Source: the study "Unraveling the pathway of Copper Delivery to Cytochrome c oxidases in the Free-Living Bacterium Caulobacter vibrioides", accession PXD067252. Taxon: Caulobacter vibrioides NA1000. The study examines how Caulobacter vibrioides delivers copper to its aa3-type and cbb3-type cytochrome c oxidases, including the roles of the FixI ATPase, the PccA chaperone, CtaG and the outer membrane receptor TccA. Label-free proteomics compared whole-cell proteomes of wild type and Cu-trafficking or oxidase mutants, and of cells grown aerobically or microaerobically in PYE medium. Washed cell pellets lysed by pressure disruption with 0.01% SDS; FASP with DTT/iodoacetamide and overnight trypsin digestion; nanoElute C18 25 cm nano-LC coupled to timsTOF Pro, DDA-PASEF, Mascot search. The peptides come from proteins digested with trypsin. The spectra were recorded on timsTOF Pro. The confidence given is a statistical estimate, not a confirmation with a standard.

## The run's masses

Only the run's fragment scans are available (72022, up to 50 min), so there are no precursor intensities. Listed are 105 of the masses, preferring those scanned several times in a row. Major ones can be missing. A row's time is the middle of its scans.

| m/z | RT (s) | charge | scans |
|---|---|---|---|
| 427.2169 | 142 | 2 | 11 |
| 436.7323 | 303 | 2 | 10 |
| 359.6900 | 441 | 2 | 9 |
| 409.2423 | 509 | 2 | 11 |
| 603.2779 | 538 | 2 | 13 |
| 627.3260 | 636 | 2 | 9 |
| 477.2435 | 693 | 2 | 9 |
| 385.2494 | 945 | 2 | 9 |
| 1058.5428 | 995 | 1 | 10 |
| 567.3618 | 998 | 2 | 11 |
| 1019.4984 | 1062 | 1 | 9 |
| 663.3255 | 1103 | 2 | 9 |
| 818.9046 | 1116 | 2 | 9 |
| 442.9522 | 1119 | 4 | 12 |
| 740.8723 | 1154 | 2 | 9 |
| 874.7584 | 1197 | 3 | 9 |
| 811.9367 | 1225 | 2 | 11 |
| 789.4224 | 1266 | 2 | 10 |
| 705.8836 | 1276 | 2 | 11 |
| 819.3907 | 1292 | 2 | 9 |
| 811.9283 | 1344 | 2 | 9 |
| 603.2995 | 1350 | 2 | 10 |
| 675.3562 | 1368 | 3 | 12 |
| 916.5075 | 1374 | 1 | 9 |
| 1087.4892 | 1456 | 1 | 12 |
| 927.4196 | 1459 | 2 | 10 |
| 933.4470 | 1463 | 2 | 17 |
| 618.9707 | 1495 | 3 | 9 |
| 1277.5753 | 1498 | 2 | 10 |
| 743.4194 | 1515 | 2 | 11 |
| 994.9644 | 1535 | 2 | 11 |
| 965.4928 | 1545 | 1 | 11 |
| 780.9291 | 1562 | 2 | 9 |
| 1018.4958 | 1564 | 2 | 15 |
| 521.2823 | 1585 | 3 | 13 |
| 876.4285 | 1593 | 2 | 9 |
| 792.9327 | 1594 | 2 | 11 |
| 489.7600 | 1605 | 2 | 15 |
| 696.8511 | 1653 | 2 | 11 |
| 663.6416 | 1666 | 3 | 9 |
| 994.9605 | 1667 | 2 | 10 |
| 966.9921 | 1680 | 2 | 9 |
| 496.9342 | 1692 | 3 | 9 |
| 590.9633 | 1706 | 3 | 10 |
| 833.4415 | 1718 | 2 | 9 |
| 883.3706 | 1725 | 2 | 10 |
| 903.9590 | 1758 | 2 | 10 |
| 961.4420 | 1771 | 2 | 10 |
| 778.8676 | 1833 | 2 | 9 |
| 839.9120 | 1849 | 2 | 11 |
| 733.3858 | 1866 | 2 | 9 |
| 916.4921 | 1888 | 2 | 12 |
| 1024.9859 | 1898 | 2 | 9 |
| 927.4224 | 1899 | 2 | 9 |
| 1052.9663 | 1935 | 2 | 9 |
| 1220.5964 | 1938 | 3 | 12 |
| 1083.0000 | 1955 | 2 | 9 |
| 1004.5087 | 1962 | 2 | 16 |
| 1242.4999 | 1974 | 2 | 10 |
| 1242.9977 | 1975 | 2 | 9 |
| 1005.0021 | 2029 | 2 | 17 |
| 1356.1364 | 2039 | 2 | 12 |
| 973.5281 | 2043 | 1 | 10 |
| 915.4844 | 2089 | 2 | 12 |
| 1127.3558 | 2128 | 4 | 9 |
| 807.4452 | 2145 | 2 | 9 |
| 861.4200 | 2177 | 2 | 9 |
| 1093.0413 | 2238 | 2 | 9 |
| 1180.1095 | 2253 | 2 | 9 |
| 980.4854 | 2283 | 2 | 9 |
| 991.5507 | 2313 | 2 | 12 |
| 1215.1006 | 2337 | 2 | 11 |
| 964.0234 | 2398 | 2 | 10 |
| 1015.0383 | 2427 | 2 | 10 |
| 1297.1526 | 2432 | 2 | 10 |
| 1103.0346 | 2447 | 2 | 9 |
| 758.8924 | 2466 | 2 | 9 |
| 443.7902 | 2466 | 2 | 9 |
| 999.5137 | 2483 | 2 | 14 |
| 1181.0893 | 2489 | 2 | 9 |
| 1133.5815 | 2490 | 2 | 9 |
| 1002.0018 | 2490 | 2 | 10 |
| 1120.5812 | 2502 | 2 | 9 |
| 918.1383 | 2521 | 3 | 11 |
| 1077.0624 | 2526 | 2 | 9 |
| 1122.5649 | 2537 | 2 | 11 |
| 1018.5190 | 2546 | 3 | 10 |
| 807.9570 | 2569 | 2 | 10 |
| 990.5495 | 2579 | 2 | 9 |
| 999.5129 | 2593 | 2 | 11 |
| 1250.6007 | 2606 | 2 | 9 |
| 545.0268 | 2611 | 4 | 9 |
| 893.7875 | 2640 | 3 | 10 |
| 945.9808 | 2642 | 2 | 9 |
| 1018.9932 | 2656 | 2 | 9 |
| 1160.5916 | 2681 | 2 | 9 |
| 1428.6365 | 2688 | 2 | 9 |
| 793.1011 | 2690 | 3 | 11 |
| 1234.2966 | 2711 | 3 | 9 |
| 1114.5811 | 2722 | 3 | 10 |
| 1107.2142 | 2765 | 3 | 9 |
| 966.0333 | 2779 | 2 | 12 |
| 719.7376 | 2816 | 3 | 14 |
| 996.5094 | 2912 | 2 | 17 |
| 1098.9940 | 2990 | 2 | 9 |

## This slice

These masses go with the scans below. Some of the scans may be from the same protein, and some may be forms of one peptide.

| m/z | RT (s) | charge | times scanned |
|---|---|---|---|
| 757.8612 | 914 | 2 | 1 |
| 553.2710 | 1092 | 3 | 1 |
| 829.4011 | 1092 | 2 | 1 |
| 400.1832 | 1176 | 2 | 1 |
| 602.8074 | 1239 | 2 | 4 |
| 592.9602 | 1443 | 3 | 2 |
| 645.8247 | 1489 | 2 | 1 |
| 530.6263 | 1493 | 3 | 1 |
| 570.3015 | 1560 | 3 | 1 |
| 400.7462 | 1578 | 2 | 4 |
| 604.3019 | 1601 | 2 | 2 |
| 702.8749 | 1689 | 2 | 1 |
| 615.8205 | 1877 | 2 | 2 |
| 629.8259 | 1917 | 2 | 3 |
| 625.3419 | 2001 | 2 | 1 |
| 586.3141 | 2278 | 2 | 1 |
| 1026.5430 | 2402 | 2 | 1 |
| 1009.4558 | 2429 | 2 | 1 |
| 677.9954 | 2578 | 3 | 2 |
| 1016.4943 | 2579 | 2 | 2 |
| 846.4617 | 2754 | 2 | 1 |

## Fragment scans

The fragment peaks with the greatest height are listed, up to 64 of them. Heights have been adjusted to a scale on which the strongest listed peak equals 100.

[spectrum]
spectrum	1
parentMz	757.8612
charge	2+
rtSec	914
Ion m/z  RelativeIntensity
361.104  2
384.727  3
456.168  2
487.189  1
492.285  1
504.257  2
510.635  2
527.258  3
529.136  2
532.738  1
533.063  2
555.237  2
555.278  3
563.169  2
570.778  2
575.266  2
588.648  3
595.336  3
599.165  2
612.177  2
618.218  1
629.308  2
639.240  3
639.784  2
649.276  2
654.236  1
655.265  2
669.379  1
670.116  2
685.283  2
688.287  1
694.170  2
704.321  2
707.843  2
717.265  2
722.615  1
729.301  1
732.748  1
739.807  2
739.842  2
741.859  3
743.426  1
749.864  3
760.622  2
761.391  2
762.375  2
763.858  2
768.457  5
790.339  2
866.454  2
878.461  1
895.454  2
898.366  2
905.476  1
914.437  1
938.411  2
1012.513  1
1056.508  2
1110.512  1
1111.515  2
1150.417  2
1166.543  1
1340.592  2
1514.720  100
Peptide call: TSAAGDEDVGSPPRR (90%)
Protein: Uncharacterized protein YifB (chlI, A0A0H3C2V3)
Peak annotations: 384.727 = y7 2+, 555.278 = y10-H2O 2+, 595.336 = y5-NH3, 669.379 = y6, 768.457 = y7, 866.454 = y8-NH3, 1012.513 = y9, 1110.512 = y10-NH3, 1166.543 = y11-H2O, 1340.592 = b14, 1514.720 = precursor

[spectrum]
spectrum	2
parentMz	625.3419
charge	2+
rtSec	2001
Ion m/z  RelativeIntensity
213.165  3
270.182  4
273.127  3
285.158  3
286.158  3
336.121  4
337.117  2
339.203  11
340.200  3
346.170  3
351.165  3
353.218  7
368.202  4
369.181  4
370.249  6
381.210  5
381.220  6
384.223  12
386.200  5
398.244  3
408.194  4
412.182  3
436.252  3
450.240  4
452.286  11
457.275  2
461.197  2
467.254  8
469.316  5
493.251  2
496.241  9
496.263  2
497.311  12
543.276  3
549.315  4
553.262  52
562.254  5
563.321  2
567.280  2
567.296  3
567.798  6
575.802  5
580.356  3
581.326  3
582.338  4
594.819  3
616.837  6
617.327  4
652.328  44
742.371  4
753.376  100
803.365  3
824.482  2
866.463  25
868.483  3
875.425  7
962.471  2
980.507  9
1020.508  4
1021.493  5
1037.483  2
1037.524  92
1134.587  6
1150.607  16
Peptide call: VLGNITVGDYAK (99%)
Protein: Serine acetyltransferase (CCNA_02734, A0A0H3CBB9)
Peak annotations: 270.182 = b3, 336.121 = int. GDY, 381.210 = y3, 384.223 = b4, 386.200 = int. GNIT, 496.241 = y4, 497.311 = b5, 553.262 = y5, 567.296 = y11-NH3 2+, 575.802 = y11 2+, 580.356 = b6-H2O, 581.326 = b6-NH3, 616.837 = precursor-NH3 2+, 652.328 = y6, 753.376 = y7, 866.463 = y8, 980.507 = y9, 1020.508 = y10-NH3, 1037.524 = y10, 1150.607 = y11

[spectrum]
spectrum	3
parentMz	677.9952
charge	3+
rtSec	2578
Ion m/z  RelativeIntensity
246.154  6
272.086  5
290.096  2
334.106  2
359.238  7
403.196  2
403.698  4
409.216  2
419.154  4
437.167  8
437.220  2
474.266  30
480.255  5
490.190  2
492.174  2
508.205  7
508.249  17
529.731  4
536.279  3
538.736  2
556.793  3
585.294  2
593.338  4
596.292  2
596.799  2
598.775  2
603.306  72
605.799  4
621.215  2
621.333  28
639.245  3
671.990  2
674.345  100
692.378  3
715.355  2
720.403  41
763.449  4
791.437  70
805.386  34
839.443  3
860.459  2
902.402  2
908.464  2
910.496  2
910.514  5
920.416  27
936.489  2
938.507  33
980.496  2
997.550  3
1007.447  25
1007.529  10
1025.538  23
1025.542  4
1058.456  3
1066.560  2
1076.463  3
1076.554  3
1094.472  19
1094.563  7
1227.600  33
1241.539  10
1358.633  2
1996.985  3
Peptide call: ALDHALVAFSSDMAEDLAR (99%)
Protein: Deoxyguanosinetriphosphate triphosphohydrolase-like protein (CCNA_02087, B8GX62)
Peak annotations: 246.154 = y2, 272.086 = int. SSD-H2O, 290.096 = int. SSD, 334.106 = int. SDM, 359.238 = y3, 403.196 = y7 2+, 409.216 = a4, 437.167 = int. FSSD, 437.220 = b4, 474.266 = y4, 480.255 = a5, 508.249 = b5, 538.736 = y10-H2O 2+, 556.793 = b11 2+, 585.294 = y5-H2O, 593.338 = a6, 603.306 = y5, 621.333 = b6, 671.990 = precursor-H2O 3+, 674.345 = y6, 720.403 = b7, 763.449 = a8, 791.437 = b8, 805.386 = y7, 902.402 = y8-H2O, 910.514 = a9, 920.416 = y8, 938.507 = b9, 997.550 = a10, 1007.447 = y9, 1007.529 = b10-H2O, 1025.542 = b10, 1076.463 = y10-H2O, 1094.472 = y10, 1094.563 = b11-H2O, 1227.600 = b12, 1241.539 = y11, 1358.633 = b13

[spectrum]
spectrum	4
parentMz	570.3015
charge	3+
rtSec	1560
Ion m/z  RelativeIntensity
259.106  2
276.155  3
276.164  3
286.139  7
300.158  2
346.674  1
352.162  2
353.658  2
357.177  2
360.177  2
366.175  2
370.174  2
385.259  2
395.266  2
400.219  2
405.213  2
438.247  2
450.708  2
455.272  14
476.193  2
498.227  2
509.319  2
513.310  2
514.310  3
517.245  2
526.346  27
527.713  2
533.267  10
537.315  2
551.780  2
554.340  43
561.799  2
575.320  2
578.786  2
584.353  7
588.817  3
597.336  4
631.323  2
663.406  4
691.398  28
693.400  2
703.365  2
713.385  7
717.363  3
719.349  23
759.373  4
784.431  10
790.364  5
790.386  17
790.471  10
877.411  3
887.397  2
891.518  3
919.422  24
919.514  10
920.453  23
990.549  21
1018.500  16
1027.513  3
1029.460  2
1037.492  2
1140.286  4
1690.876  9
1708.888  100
Peptide call: RIANVHVEAWQETR (99%)
Protein: PaaI-family thioesterase (CCNA_03761, A0A0H3CFV5)
Peak annotations: 276.164 = y2, 300.158 = int. VEA, 360.177 = y5 2+, 366.175 = int. HVE, 405.213 = y3, 438.247 = b4-NH3, 455.272 = b4, 526.346 = a5, 533.267 = y4, 537.315 = b5-NH3, 554.340 = b5, 588.817 = b10 2+, 663.406 = a6, 691.398 = b6, 717.363 = b12 2+, 719.349 = y5, 759.373 = b13-NH3 2+, 790.386 = y6, 790.471 = b7, 891.518 = a8, 919.422 = y7, 919.514 = b8, 990.549 = b9, 1018.500 = y8, 1708.888 = precursor
Likely interfering peptide: LGDAAEAQLPR/2 at m/z 570.81, with 286.139 = b3, 357.177 = b4, 385.259 = y3, 584.353 = y5, 784.431 = y7, 1027.513 = y10

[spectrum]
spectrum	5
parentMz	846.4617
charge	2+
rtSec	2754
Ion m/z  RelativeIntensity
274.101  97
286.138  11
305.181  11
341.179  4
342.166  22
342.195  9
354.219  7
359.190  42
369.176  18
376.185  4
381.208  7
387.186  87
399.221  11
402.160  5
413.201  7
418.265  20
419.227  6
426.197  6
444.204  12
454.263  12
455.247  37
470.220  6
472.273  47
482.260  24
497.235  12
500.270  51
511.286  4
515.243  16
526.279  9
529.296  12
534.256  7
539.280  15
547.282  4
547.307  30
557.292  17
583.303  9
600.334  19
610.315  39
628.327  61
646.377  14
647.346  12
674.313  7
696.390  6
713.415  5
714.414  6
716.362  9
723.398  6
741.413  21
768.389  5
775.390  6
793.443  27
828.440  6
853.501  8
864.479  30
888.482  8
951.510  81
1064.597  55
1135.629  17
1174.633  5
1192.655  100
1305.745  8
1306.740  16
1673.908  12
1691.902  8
Peptide call: TGDLLGAISAFVELSAK (99%)
Protein: ATP synthase subunit delta (atpH, B8H5I3)
Peak annotations: 274.101 = b3, 286.138 = int. GDL, 305.181 = y3, 359.190 = a4, 369.176 = b4-H2O, 376.185 = int. FVE, 387.186 = b4, 399.221 = int. GDLL, 418.265 = y4, 419.227 = int. ISAF, 472.273 = a5, 482.260 = b5-H2O, 500.270 = b5, 529.296 = y5-H2O, 539.280 = b6-H2O, 547.307 = y5, 557.292 = b6, 600.334 = a7, 610.315 = b7-H2O, 628.327 = b7, 646.377 = y6, 713.415 = a8, 723.398 = b8-H2O, 741.413 = b8, 793.443 = y7, 828.440 = b9, 864.479 = y8, 951.510 = y9, 1064.597 = y10, 1135.629 = y11, 1174.633 = y12-H2O, 1192.655 = y12, 1305.745 = y13

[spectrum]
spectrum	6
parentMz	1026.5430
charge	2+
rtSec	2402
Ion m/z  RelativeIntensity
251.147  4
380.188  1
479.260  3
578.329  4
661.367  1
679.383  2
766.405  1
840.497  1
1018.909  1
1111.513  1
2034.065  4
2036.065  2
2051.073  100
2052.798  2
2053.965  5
Peptide call: HLEVVTSDTETPVWVALR (90%)
Protein: Serine acetyltransferase (CCNA_02734, A0A0H3CBB9)
Peak annotations: 251.147 = b2, 380.188 = b3, 479.260 = b4, 578.329 = b5, 661.367 = b6-H2O, 679.383 = b6, 766.405 = b7, 840.497 = y7, 1111.513 = b10

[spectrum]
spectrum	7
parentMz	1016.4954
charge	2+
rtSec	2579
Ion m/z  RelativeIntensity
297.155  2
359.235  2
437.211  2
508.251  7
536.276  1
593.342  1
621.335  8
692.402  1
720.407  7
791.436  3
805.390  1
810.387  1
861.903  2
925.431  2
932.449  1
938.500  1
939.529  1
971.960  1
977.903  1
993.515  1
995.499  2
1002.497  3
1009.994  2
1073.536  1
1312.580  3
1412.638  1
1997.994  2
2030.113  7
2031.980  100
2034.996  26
The same neutral mass as scan 3, at another charge and at about the same time. The peaks in common include scan 3's b4, b5, b6, b7, b8, b9, y3 and y7.
Peptide call: ALDHALVAFSSDMAEDLAR (90%)
Protein: Deoxyguanosinetriphosphate triphosphohydrolase-like protein (CCNA_02087, B8GX62)
Peak annotations: 359.235 = y3, 437.211 = b4, 508.251 = b5, 593.342 = a6, 621.335 = b6, 692.402 = a7, 720.407 = b7, 791.436 = b8, 805.390 = y7, 938.500 = b9, 971.960 = y18-H2O 2+, 1312.580 = y12, 2031.980 = precursor

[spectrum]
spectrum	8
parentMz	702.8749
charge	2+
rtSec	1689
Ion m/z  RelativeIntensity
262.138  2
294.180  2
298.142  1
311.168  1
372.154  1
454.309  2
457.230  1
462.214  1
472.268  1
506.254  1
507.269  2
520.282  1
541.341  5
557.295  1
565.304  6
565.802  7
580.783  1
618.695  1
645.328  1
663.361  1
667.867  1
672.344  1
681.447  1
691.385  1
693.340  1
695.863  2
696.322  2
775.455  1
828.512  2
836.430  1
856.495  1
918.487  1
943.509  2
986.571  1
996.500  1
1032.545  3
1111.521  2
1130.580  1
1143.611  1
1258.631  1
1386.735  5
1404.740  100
Peptide call: RLIASPAFSAEDK (90%)
Protein: ATP synthase subunit delta (atpH, B8H5I3)
Peak annotations: 262.138 = y2, 454.309 = b4, 462.214 = y4, 472.268 = b9 2+, 541.341 = b5, 696.322 = y6, 856.495 = b8, 1143.611 = b11, 1258.631 = b12, 1404.740 = precursor

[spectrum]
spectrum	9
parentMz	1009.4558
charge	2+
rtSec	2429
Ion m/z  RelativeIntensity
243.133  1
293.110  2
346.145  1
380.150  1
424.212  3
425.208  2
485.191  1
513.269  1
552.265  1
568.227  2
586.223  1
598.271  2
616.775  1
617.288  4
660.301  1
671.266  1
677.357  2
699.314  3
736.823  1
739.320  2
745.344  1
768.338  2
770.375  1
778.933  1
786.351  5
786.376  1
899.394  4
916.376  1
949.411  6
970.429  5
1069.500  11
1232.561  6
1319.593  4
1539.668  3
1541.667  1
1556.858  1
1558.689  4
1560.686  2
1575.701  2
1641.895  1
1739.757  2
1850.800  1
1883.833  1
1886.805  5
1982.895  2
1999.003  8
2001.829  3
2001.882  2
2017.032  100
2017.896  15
Peptide call: TMDHTLAEAVYSTSSYEI (99%)
Protein: Serine acetyltransferase (CCNA_02734, A0A0H3CBB9)
Peak annotations: 243.133 = y2-H2O, 424.212 = y3, 586.223 = b5, 598.271 = y5, 616.775 = b11 2+, 660.301 = b12 2+, 699.314 = b6, 745.344 = b14-H2O 2+, 768.338 = y7-H2O, 786.351 = y7, 899.394 = b8, 949.411 = y8, 970.429 = b9, 1069.500 = b10, 1232.561 = b11, 1319.593 = b12, 1739.757 = b16-H2O, 1886.805 = b17, 2017.896 = precursor

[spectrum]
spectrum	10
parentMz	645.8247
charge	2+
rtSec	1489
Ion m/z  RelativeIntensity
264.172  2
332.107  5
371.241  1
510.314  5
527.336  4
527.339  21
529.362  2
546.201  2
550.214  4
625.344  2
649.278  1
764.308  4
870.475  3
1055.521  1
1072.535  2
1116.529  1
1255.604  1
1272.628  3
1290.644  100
Peptide call: AFSDEVDPVRR (99%)
Protein: Uncharacterized protein YifB (chlI, A0A0H3C2V3)
Peak annotations: 332.107 = int. SDE, 510.314 = y4-NH3, 527.339 = y4, 550.214 = b5, 625.344 = y5-NH3, 649.278 = b6, 764.308 = b7, 870.475 = y7, 1072.535 = y9, 1116.529 = b10, 1290.644 = precursor

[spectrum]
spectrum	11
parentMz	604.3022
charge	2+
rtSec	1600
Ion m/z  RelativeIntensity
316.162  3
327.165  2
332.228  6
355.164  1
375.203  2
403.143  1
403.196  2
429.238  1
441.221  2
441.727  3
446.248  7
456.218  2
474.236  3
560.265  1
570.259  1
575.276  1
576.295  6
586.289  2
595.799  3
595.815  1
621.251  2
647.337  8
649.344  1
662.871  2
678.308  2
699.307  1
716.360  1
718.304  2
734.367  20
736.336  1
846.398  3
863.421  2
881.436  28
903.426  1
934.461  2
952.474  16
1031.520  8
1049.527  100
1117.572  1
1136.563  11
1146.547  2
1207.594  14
Peptide call: ASPAFSAEDKGK (99%)
Protein: ATP synthase subunit delta (atpH, B8H5I3)
Peak annotations: 327.165 = b4, 332.228 = y3, 403.143 = int. SAED, 403.196 = int. SPAF, 441.221 = y8 2+, 456.218 = b5-H2O, 474.236 = b5, 560.265 = y11-NH3 2+, 576.295 = y5, 647.337 = y6, 716.360 = y7-H2O, 734.367 = y7, 863.421 = y8-H2O, 881.436 = y8, 934.461 = y9-H2O, 952.474 = y9, 1031.520 = y10-H2O, 1049.527 = y10, 1136.563 = y11, 1207.594 = precursor

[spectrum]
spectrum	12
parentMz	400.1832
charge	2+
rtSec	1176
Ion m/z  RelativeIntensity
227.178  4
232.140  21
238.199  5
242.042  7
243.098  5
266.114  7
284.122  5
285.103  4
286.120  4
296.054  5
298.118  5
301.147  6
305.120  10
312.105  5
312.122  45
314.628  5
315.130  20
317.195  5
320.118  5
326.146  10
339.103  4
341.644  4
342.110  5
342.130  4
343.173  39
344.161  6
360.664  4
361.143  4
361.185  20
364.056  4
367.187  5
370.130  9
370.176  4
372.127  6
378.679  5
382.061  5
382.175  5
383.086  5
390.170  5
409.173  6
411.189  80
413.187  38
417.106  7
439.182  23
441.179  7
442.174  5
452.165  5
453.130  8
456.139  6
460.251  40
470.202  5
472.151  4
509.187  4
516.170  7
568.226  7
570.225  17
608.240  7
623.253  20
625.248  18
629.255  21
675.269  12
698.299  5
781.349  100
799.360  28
Peptide call: not identified

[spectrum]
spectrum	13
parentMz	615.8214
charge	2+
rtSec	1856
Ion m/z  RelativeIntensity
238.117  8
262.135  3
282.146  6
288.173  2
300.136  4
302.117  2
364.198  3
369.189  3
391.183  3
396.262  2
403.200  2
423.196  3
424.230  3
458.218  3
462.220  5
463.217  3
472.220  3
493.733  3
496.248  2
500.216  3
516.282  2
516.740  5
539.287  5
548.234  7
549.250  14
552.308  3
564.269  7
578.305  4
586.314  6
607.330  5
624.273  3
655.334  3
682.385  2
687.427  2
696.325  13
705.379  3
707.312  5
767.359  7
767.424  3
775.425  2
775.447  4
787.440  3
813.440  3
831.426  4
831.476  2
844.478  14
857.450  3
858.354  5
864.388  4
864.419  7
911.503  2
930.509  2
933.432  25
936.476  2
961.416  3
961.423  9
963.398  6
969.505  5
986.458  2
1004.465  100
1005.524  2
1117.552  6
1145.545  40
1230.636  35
Compared with scan 8, this peptide measures about 174.11 Da lighter. Recurring here: that scan's y2, y4 and y6. Moved by the same mass: that scan's b8 to 682.385 (b7 here), b11 to 969.505 (b10 here).
Peptide call: LIAS[Dehydrated]PAFSAEDK (90%)
Protein: ATP synthase subunit delta (atpH, B8H5I3)
Peak annotations: 238.117 = int. AS[Dehydrated]P, 262.135 = y2, 391.183 = y3, 403.200 = int. PAFS, 458.218 = y9-H2O 2+, 462.220 = y4, 493.733 = y10-H2O 2+, 549.250 = y5, 682.385 = b7, 696.325 = y6, 767.359 = y7, 864.419 = y8, 933.432 = y9, 969.505 = b10, 986.458 = y10-H2O, 1004.465 = y10, 1117.552 = y11, 1230.636 = precursor

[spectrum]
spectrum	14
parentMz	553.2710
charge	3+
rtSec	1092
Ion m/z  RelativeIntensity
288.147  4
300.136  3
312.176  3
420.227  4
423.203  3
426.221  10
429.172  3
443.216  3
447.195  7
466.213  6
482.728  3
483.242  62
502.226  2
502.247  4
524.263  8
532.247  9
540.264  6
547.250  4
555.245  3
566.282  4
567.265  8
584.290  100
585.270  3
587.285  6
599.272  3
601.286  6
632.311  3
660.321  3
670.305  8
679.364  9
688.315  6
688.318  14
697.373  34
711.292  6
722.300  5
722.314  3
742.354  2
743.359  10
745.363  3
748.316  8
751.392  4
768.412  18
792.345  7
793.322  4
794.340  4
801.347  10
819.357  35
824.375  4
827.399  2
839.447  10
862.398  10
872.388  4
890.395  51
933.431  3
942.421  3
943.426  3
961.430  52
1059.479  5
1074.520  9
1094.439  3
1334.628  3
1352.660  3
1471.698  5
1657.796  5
Peptide call: APHHSASMAALTGGGHR (99%)
Protein: Uncharacterized protein YifB (chlI, A0A0H3C2V3)
Peak annotations: 288.147 = b3-H2O, 312.176 = y2, 420.227 = y9 2+, 426.221 = y4, 443.216 = b4, 466.213 = y5-NH3, 483.242 = y5, 566.282 = y6-H2O, 567.265 = y6-NH3, 584.290 = y6, 601.286 = b6, 660.321 = a7, 670.305 = b7-H2O, 679.364 = y7-H2O, 688.315 = b7, 697.373 = y7, 742.354 = b16 2+, 745.363 = y15 2+, 751.392 = y8-NH3, 768.412 = y8, 801.347 = b8-H2O, 819.357 = b8, 839.447 = y9, 862.398 = a9, 872.388 = b9-H2O, 890.395 = b9, 933.431 = a10, 943.426 = b10-H2O, 961.430 = b10, 1074.520 = b11, 1334.628 = y14-H2O, 1352.660 = y14, 1471.698 = y15-H2O, 1657.796 = precursor

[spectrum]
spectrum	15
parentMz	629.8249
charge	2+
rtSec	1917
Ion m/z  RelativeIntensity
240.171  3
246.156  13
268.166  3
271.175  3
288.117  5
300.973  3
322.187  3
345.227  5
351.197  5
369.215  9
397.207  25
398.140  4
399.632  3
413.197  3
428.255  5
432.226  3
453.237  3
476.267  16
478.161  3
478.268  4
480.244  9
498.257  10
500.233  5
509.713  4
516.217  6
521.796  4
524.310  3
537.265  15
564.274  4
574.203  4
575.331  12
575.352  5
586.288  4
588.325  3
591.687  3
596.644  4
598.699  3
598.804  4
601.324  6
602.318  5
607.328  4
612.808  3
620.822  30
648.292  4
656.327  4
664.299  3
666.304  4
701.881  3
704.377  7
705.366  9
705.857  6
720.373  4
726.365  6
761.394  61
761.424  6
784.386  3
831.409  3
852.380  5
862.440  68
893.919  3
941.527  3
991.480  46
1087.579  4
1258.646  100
Peptide call: GPLETGEVMVAR (99%)
Protein: Uncharacterized protein YifB (chlI, A0A0H3C2V3)
Peak annotations: 240.171 = a3, 246.156 = y2, 268.166 = b3, 288.117 = int. ETG, 345.227 = y3, 369.215 = a4, 397.207 = b4, 476.267 = y4, 480.244 = b5-H2O, 498.257 = b5, 537.265 = b6-H2O, 575.331 = y5, 601.324 = y11 2+, 620.822 = precursor-H2O 2+, 666.304 = b7-H2O, 704.377 = y6, 761.394 = y7, 862.440 = y8, 991.480 = y9, 1258.646 = precursor

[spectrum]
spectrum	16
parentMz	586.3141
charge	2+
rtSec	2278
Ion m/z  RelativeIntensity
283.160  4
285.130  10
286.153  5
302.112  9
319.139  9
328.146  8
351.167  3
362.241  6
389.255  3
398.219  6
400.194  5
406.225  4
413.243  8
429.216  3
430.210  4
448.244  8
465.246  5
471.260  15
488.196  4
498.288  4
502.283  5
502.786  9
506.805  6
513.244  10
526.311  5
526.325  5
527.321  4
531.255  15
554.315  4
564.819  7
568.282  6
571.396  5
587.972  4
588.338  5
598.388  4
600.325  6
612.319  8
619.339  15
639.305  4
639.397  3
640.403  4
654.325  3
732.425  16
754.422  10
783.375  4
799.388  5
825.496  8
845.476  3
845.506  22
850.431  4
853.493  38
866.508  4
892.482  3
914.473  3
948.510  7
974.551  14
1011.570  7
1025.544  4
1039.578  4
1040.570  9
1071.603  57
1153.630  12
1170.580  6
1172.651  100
Peptide call: KLFHLDVWN (90%)
Protein: Deoxyguanosinetriphosphate triphosphohydrolase-like protein (CCNA_02087, B8GX62)
Peak annotations: 302.112 = y2-NH3, 319.139 = y2, 389.255 = b3, 400.194 = y3-H2O, 526.311 = b4, 639.397 = b5, 754.422 = b6, 783.375 = y6, 825.496 = a7, 853.493 = b7, 1011.570 = a8, 1039.578 = b8

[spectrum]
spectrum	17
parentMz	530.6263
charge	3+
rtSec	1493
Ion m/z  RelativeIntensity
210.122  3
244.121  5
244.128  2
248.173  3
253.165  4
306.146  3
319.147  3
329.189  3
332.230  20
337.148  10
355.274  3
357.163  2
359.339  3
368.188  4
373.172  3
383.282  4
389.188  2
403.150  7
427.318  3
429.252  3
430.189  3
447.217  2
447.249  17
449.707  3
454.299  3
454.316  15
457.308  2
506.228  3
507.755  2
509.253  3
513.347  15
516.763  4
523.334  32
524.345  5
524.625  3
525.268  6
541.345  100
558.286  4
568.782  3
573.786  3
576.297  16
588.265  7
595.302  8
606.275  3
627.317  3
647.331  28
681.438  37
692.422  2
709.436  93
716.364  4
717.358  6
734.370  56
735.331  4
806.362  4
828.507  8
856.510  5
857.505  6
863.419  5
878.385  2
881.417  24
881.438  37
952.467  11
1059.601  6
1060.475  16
Against scan 8, this peptide measures about 185.12 Da heavier. Shared peaks include that scan's b4, b5 and b8. Moved by the same mass: scan 8's y2 to 447.249 (y4 here), y4 to 647.331 (y6 here), y6 to 881.438 (y8 here).
Peptide call: RLIASPAFSAEDKGK (99%)
Protein: ATP synthase subunit delta (atpH, B8H5I3)
Peak annotations: 244.128 = int. DK, 253.165 = b2-NH3, 306.146 = int. AFS, 332.230 = y3, 373.172 = int. EDK, 383.282 = b3, 429.252 = y4-H2O, 447.249 = y4, 454.316 = b4, 513.347 = a5, 516.763 = y10-NH3 2+, 523.334 = b5-H2O, 524.625 = precursor-H2O 3+, 525.268 = y10 2+, 541.345 = b5, 558.286 = y5-H2O, 568.782 = y11 2+, 576.297 = y5, 595.302 = y12-H2O 2+, 647.331 = y6, 681.438 = a7, 692.422 = b7-NH3, 709.436 = b7, 716.364 = y7-H2O, 734.370 = y7, 828.507 = a8, 856.510 = b8, 863.419 = y8-H2O, 881.438 = y8, 952.467 = y9

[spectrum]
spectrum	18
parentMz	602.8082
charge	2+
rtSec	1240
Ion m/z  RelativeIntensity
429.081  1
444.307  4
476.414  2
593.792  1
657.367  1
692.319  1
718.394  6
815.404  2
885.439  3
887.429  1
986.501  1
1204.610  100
Peptide call: AMVADSADLRR (60%)
Protein: ATP synthase subunit delta (atpH, B8H5I3), if the peptide is right
Peak annotations: 444.307 = y3, 593.792 = precursor-H2O 2+, 815.404 = y7-NH3, 885.439 = y8-H2O, 1204.610 = precursor

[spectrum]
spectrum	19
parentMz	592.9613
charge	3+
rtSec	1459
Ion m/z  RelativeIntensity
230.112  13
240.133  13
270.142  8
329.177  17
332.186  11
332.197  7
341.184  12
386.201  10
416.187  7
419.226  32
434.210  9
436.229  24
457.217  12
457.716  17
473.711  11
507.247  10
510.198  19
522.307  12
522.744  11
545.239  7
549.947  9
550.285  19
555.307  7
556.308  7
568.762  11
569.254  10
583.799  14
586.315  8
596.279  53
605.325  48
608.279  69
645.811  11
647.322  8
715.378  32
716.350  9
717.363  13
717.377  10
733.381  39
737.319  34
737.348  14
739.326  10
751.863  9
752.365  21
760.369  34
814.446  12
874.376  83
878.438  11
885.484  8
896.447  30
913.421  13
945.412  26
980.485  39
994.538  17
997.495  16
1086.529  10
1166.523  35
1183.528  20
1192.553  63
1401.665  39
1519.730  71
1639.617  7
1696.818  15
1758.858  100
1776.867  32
Peptide call: EKTQVFVAHEGDNFR (99%)
Protein: Deoxyguanosinetriphosphate triphosphohydrolase-like protein (CCNA_02087, B8GX62)
Peak annotations: 230.112 = int. TQ, 240.133 = b2-H2O, 341.184 = b3-H2O, 436.229 = y3, 507.247 = y13 3+, 522.744 = y9 2+, 549.947 = y14 3+, 586.315 = b5, 596.279 = y10 2+, 608.279 = y5, 645.811 = y11 2+, 715.378 = b6-H2O, 716.350 = b6-NH3, 733.381 = b6, 737.319 = y6, 760.369 = y13 2+, 814.446 = b7-H2O, 874.376 = y7, 885.484 = b8-H2O, 945.412 = y8, 1401.665 = y12-NH3, 1519.730 = y13, 1776.867 = precursor

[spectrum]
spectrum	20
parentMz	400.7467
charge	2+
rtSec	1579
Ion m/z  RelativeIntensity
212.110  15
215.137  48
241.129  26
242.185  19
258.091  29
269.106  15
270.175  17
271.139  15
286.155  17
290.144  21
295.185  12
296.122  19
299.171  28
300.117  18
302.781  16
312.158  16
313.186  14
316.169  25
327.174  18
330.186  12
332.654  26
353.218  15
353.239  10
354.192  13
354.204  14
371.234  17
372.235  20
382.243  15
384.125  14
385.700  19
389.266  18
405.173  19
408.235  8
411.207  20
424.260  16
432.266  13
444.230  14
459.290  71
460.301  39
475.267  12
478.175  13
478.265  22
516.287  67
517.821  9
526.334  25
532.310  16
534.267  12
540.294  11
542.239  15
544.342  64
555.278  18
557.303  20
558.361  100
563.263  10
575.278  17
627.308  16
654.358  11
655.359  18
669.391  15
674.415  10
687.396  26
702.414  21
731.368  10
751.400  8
Peptide call: no confident match

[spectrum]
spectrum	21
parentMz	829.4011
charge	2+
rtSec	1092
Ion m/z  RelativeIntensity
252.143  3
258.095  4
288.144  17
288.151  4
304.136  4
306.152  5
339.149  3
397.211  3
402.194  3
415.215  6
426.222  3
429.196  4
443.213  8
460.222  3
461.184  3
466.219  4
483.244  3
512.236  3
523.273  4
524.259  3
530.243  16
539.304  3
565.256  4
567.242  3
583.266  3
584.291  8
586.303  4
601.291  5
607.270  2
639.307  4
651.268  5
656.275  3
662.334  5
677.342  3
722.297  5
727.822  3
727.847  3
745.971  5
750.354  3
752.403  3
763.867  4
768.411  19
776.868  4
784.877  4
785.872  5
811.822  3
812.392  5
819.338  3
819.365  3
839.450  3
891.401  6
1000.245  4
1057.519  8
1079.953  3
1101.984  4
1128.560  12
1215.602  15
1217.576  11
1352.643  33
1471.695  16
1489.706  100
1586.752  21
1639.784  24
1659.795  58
The same neutral mass as scan 14, in a different charge state and at about the same time. The peaks in common include that scan's b6, b8, y4, y5, y6, y8, y9 and y14.
Peptide call: APHHSASMAALTGGGHR (99%)
Protein: Uncharacterized protein YifB (chlI, A0A0H3C2V3)
Peak annotations: 288.144 = b3-H2O, 306.152 = b3, 426.222 = y4, 443.213 = b4, 466.219 = y5-NH3, 483.244 = y5, 512.236 = b5-H2O, 530.243 = b5, 583.266 = b6-H2O, 584.291 = y6, 601.291 = b6, 768.411 = y8, 784.877 = y16-H2O 2+, 819.365 = b8, 839.450 = y9, 1057.519 = y11, 1128.560 = y12, 1215.602 = y13, 1352.643 = y14, 1471.695 = y15-H2O, 1489.706 = y15, 1586.752 = y16

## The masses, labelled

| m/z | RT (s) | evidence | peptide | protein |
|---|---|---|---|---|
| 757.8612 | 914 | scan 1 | TSAAGDEDVGSPPRR | chlI |
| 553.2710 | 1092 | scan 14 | APHHSASMAALTGGGHR | chlI |
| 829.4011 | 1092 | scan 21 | APHHSASMAALTGGGHR | chlI |
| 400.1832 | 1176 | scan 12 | unknown | - |
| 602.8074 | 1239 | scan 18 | AMVADSADLRR (uncertain) | atpH, if the peptide is right |
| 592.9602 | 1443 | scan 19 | EKTQVFVAHEGDNFR | CCNA_02087 |
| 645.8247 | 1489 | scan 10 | AFSDEVDPVRR | chlI |
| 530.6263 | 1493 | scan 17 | RLIASPAFSAEDKGK | atpH |
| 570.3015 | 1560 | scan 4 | RIANVHVEAWQETR | PaaI-family thioesterase (A0A0H3CFV5) |
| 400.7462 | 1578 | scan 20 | unknown | - |
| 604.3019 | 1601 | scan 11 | ASPAFSAEDKGK | atpH |
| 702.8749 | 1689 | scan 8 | RLIASPAFSAEDK | atpH |
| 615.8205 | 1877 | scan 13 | LIAS[Dehydrated]PAFSAEDK | atpH |
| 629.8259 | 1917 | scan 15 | GPLETGEVMVAR | chlI |
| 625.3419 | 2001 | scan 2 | VLGNITVGDYAK | Serine acetyltransferase (A0A0H3CBB9) |
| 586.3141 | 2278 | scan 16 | KLFHLDVWN | CCNA_02087 |
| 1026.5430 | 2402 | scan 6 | HLEVVTSDTETPVWVALR | Serine acetyltransferase (A0A0H3CBB9) |
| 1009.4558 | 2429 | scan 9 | TMDHTLAEAVYSTSSYEI | Serine acetyltransferase (A0A0H3CBB9) |
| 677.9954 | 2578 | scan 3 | ALDHALVAFSSDMAEDLAR | CCNA_02087 |
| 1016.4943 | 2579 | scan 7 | ALDHALVAFSSDMAEDLAR | CCNA_02087 |
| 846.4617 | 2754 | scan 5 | TGDLLGAISAFVELSAK | atpH |

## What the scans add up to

- Scans 1, 10, 14, 15 and 21: 4 peptides of Uncharacterized protein YifB (chlI, A0A0H3C2V3). These scans cover residues 267-283, 315-326, 500-514 and 521-531 of its 535 residues.
- Scans 2, 6 and 9: 3 peptides of Serine acetyltransferase (CCNA_02734, A0A0H3CBB9). These scans cover residues 15-32, 226-237 and 273-290 of its 290 residues.
- Scans 3, 7, 16 and 19: 3 peptides of Deoxyguanosinetriphosphate triphosphohydrolase-like protein (CCNA_02087, B8GX62). These scans cover residues 54-68, 290-308 and 386-394 of its 394 residues.
- Scans 5, 8, 11, 13 and 17: 5 peptides of ATP synthase subunit delta (atpH, B8H5I3). These scans cover residues 50-64 and 92-108 of its 184 residues. Scan 18 may belong here too.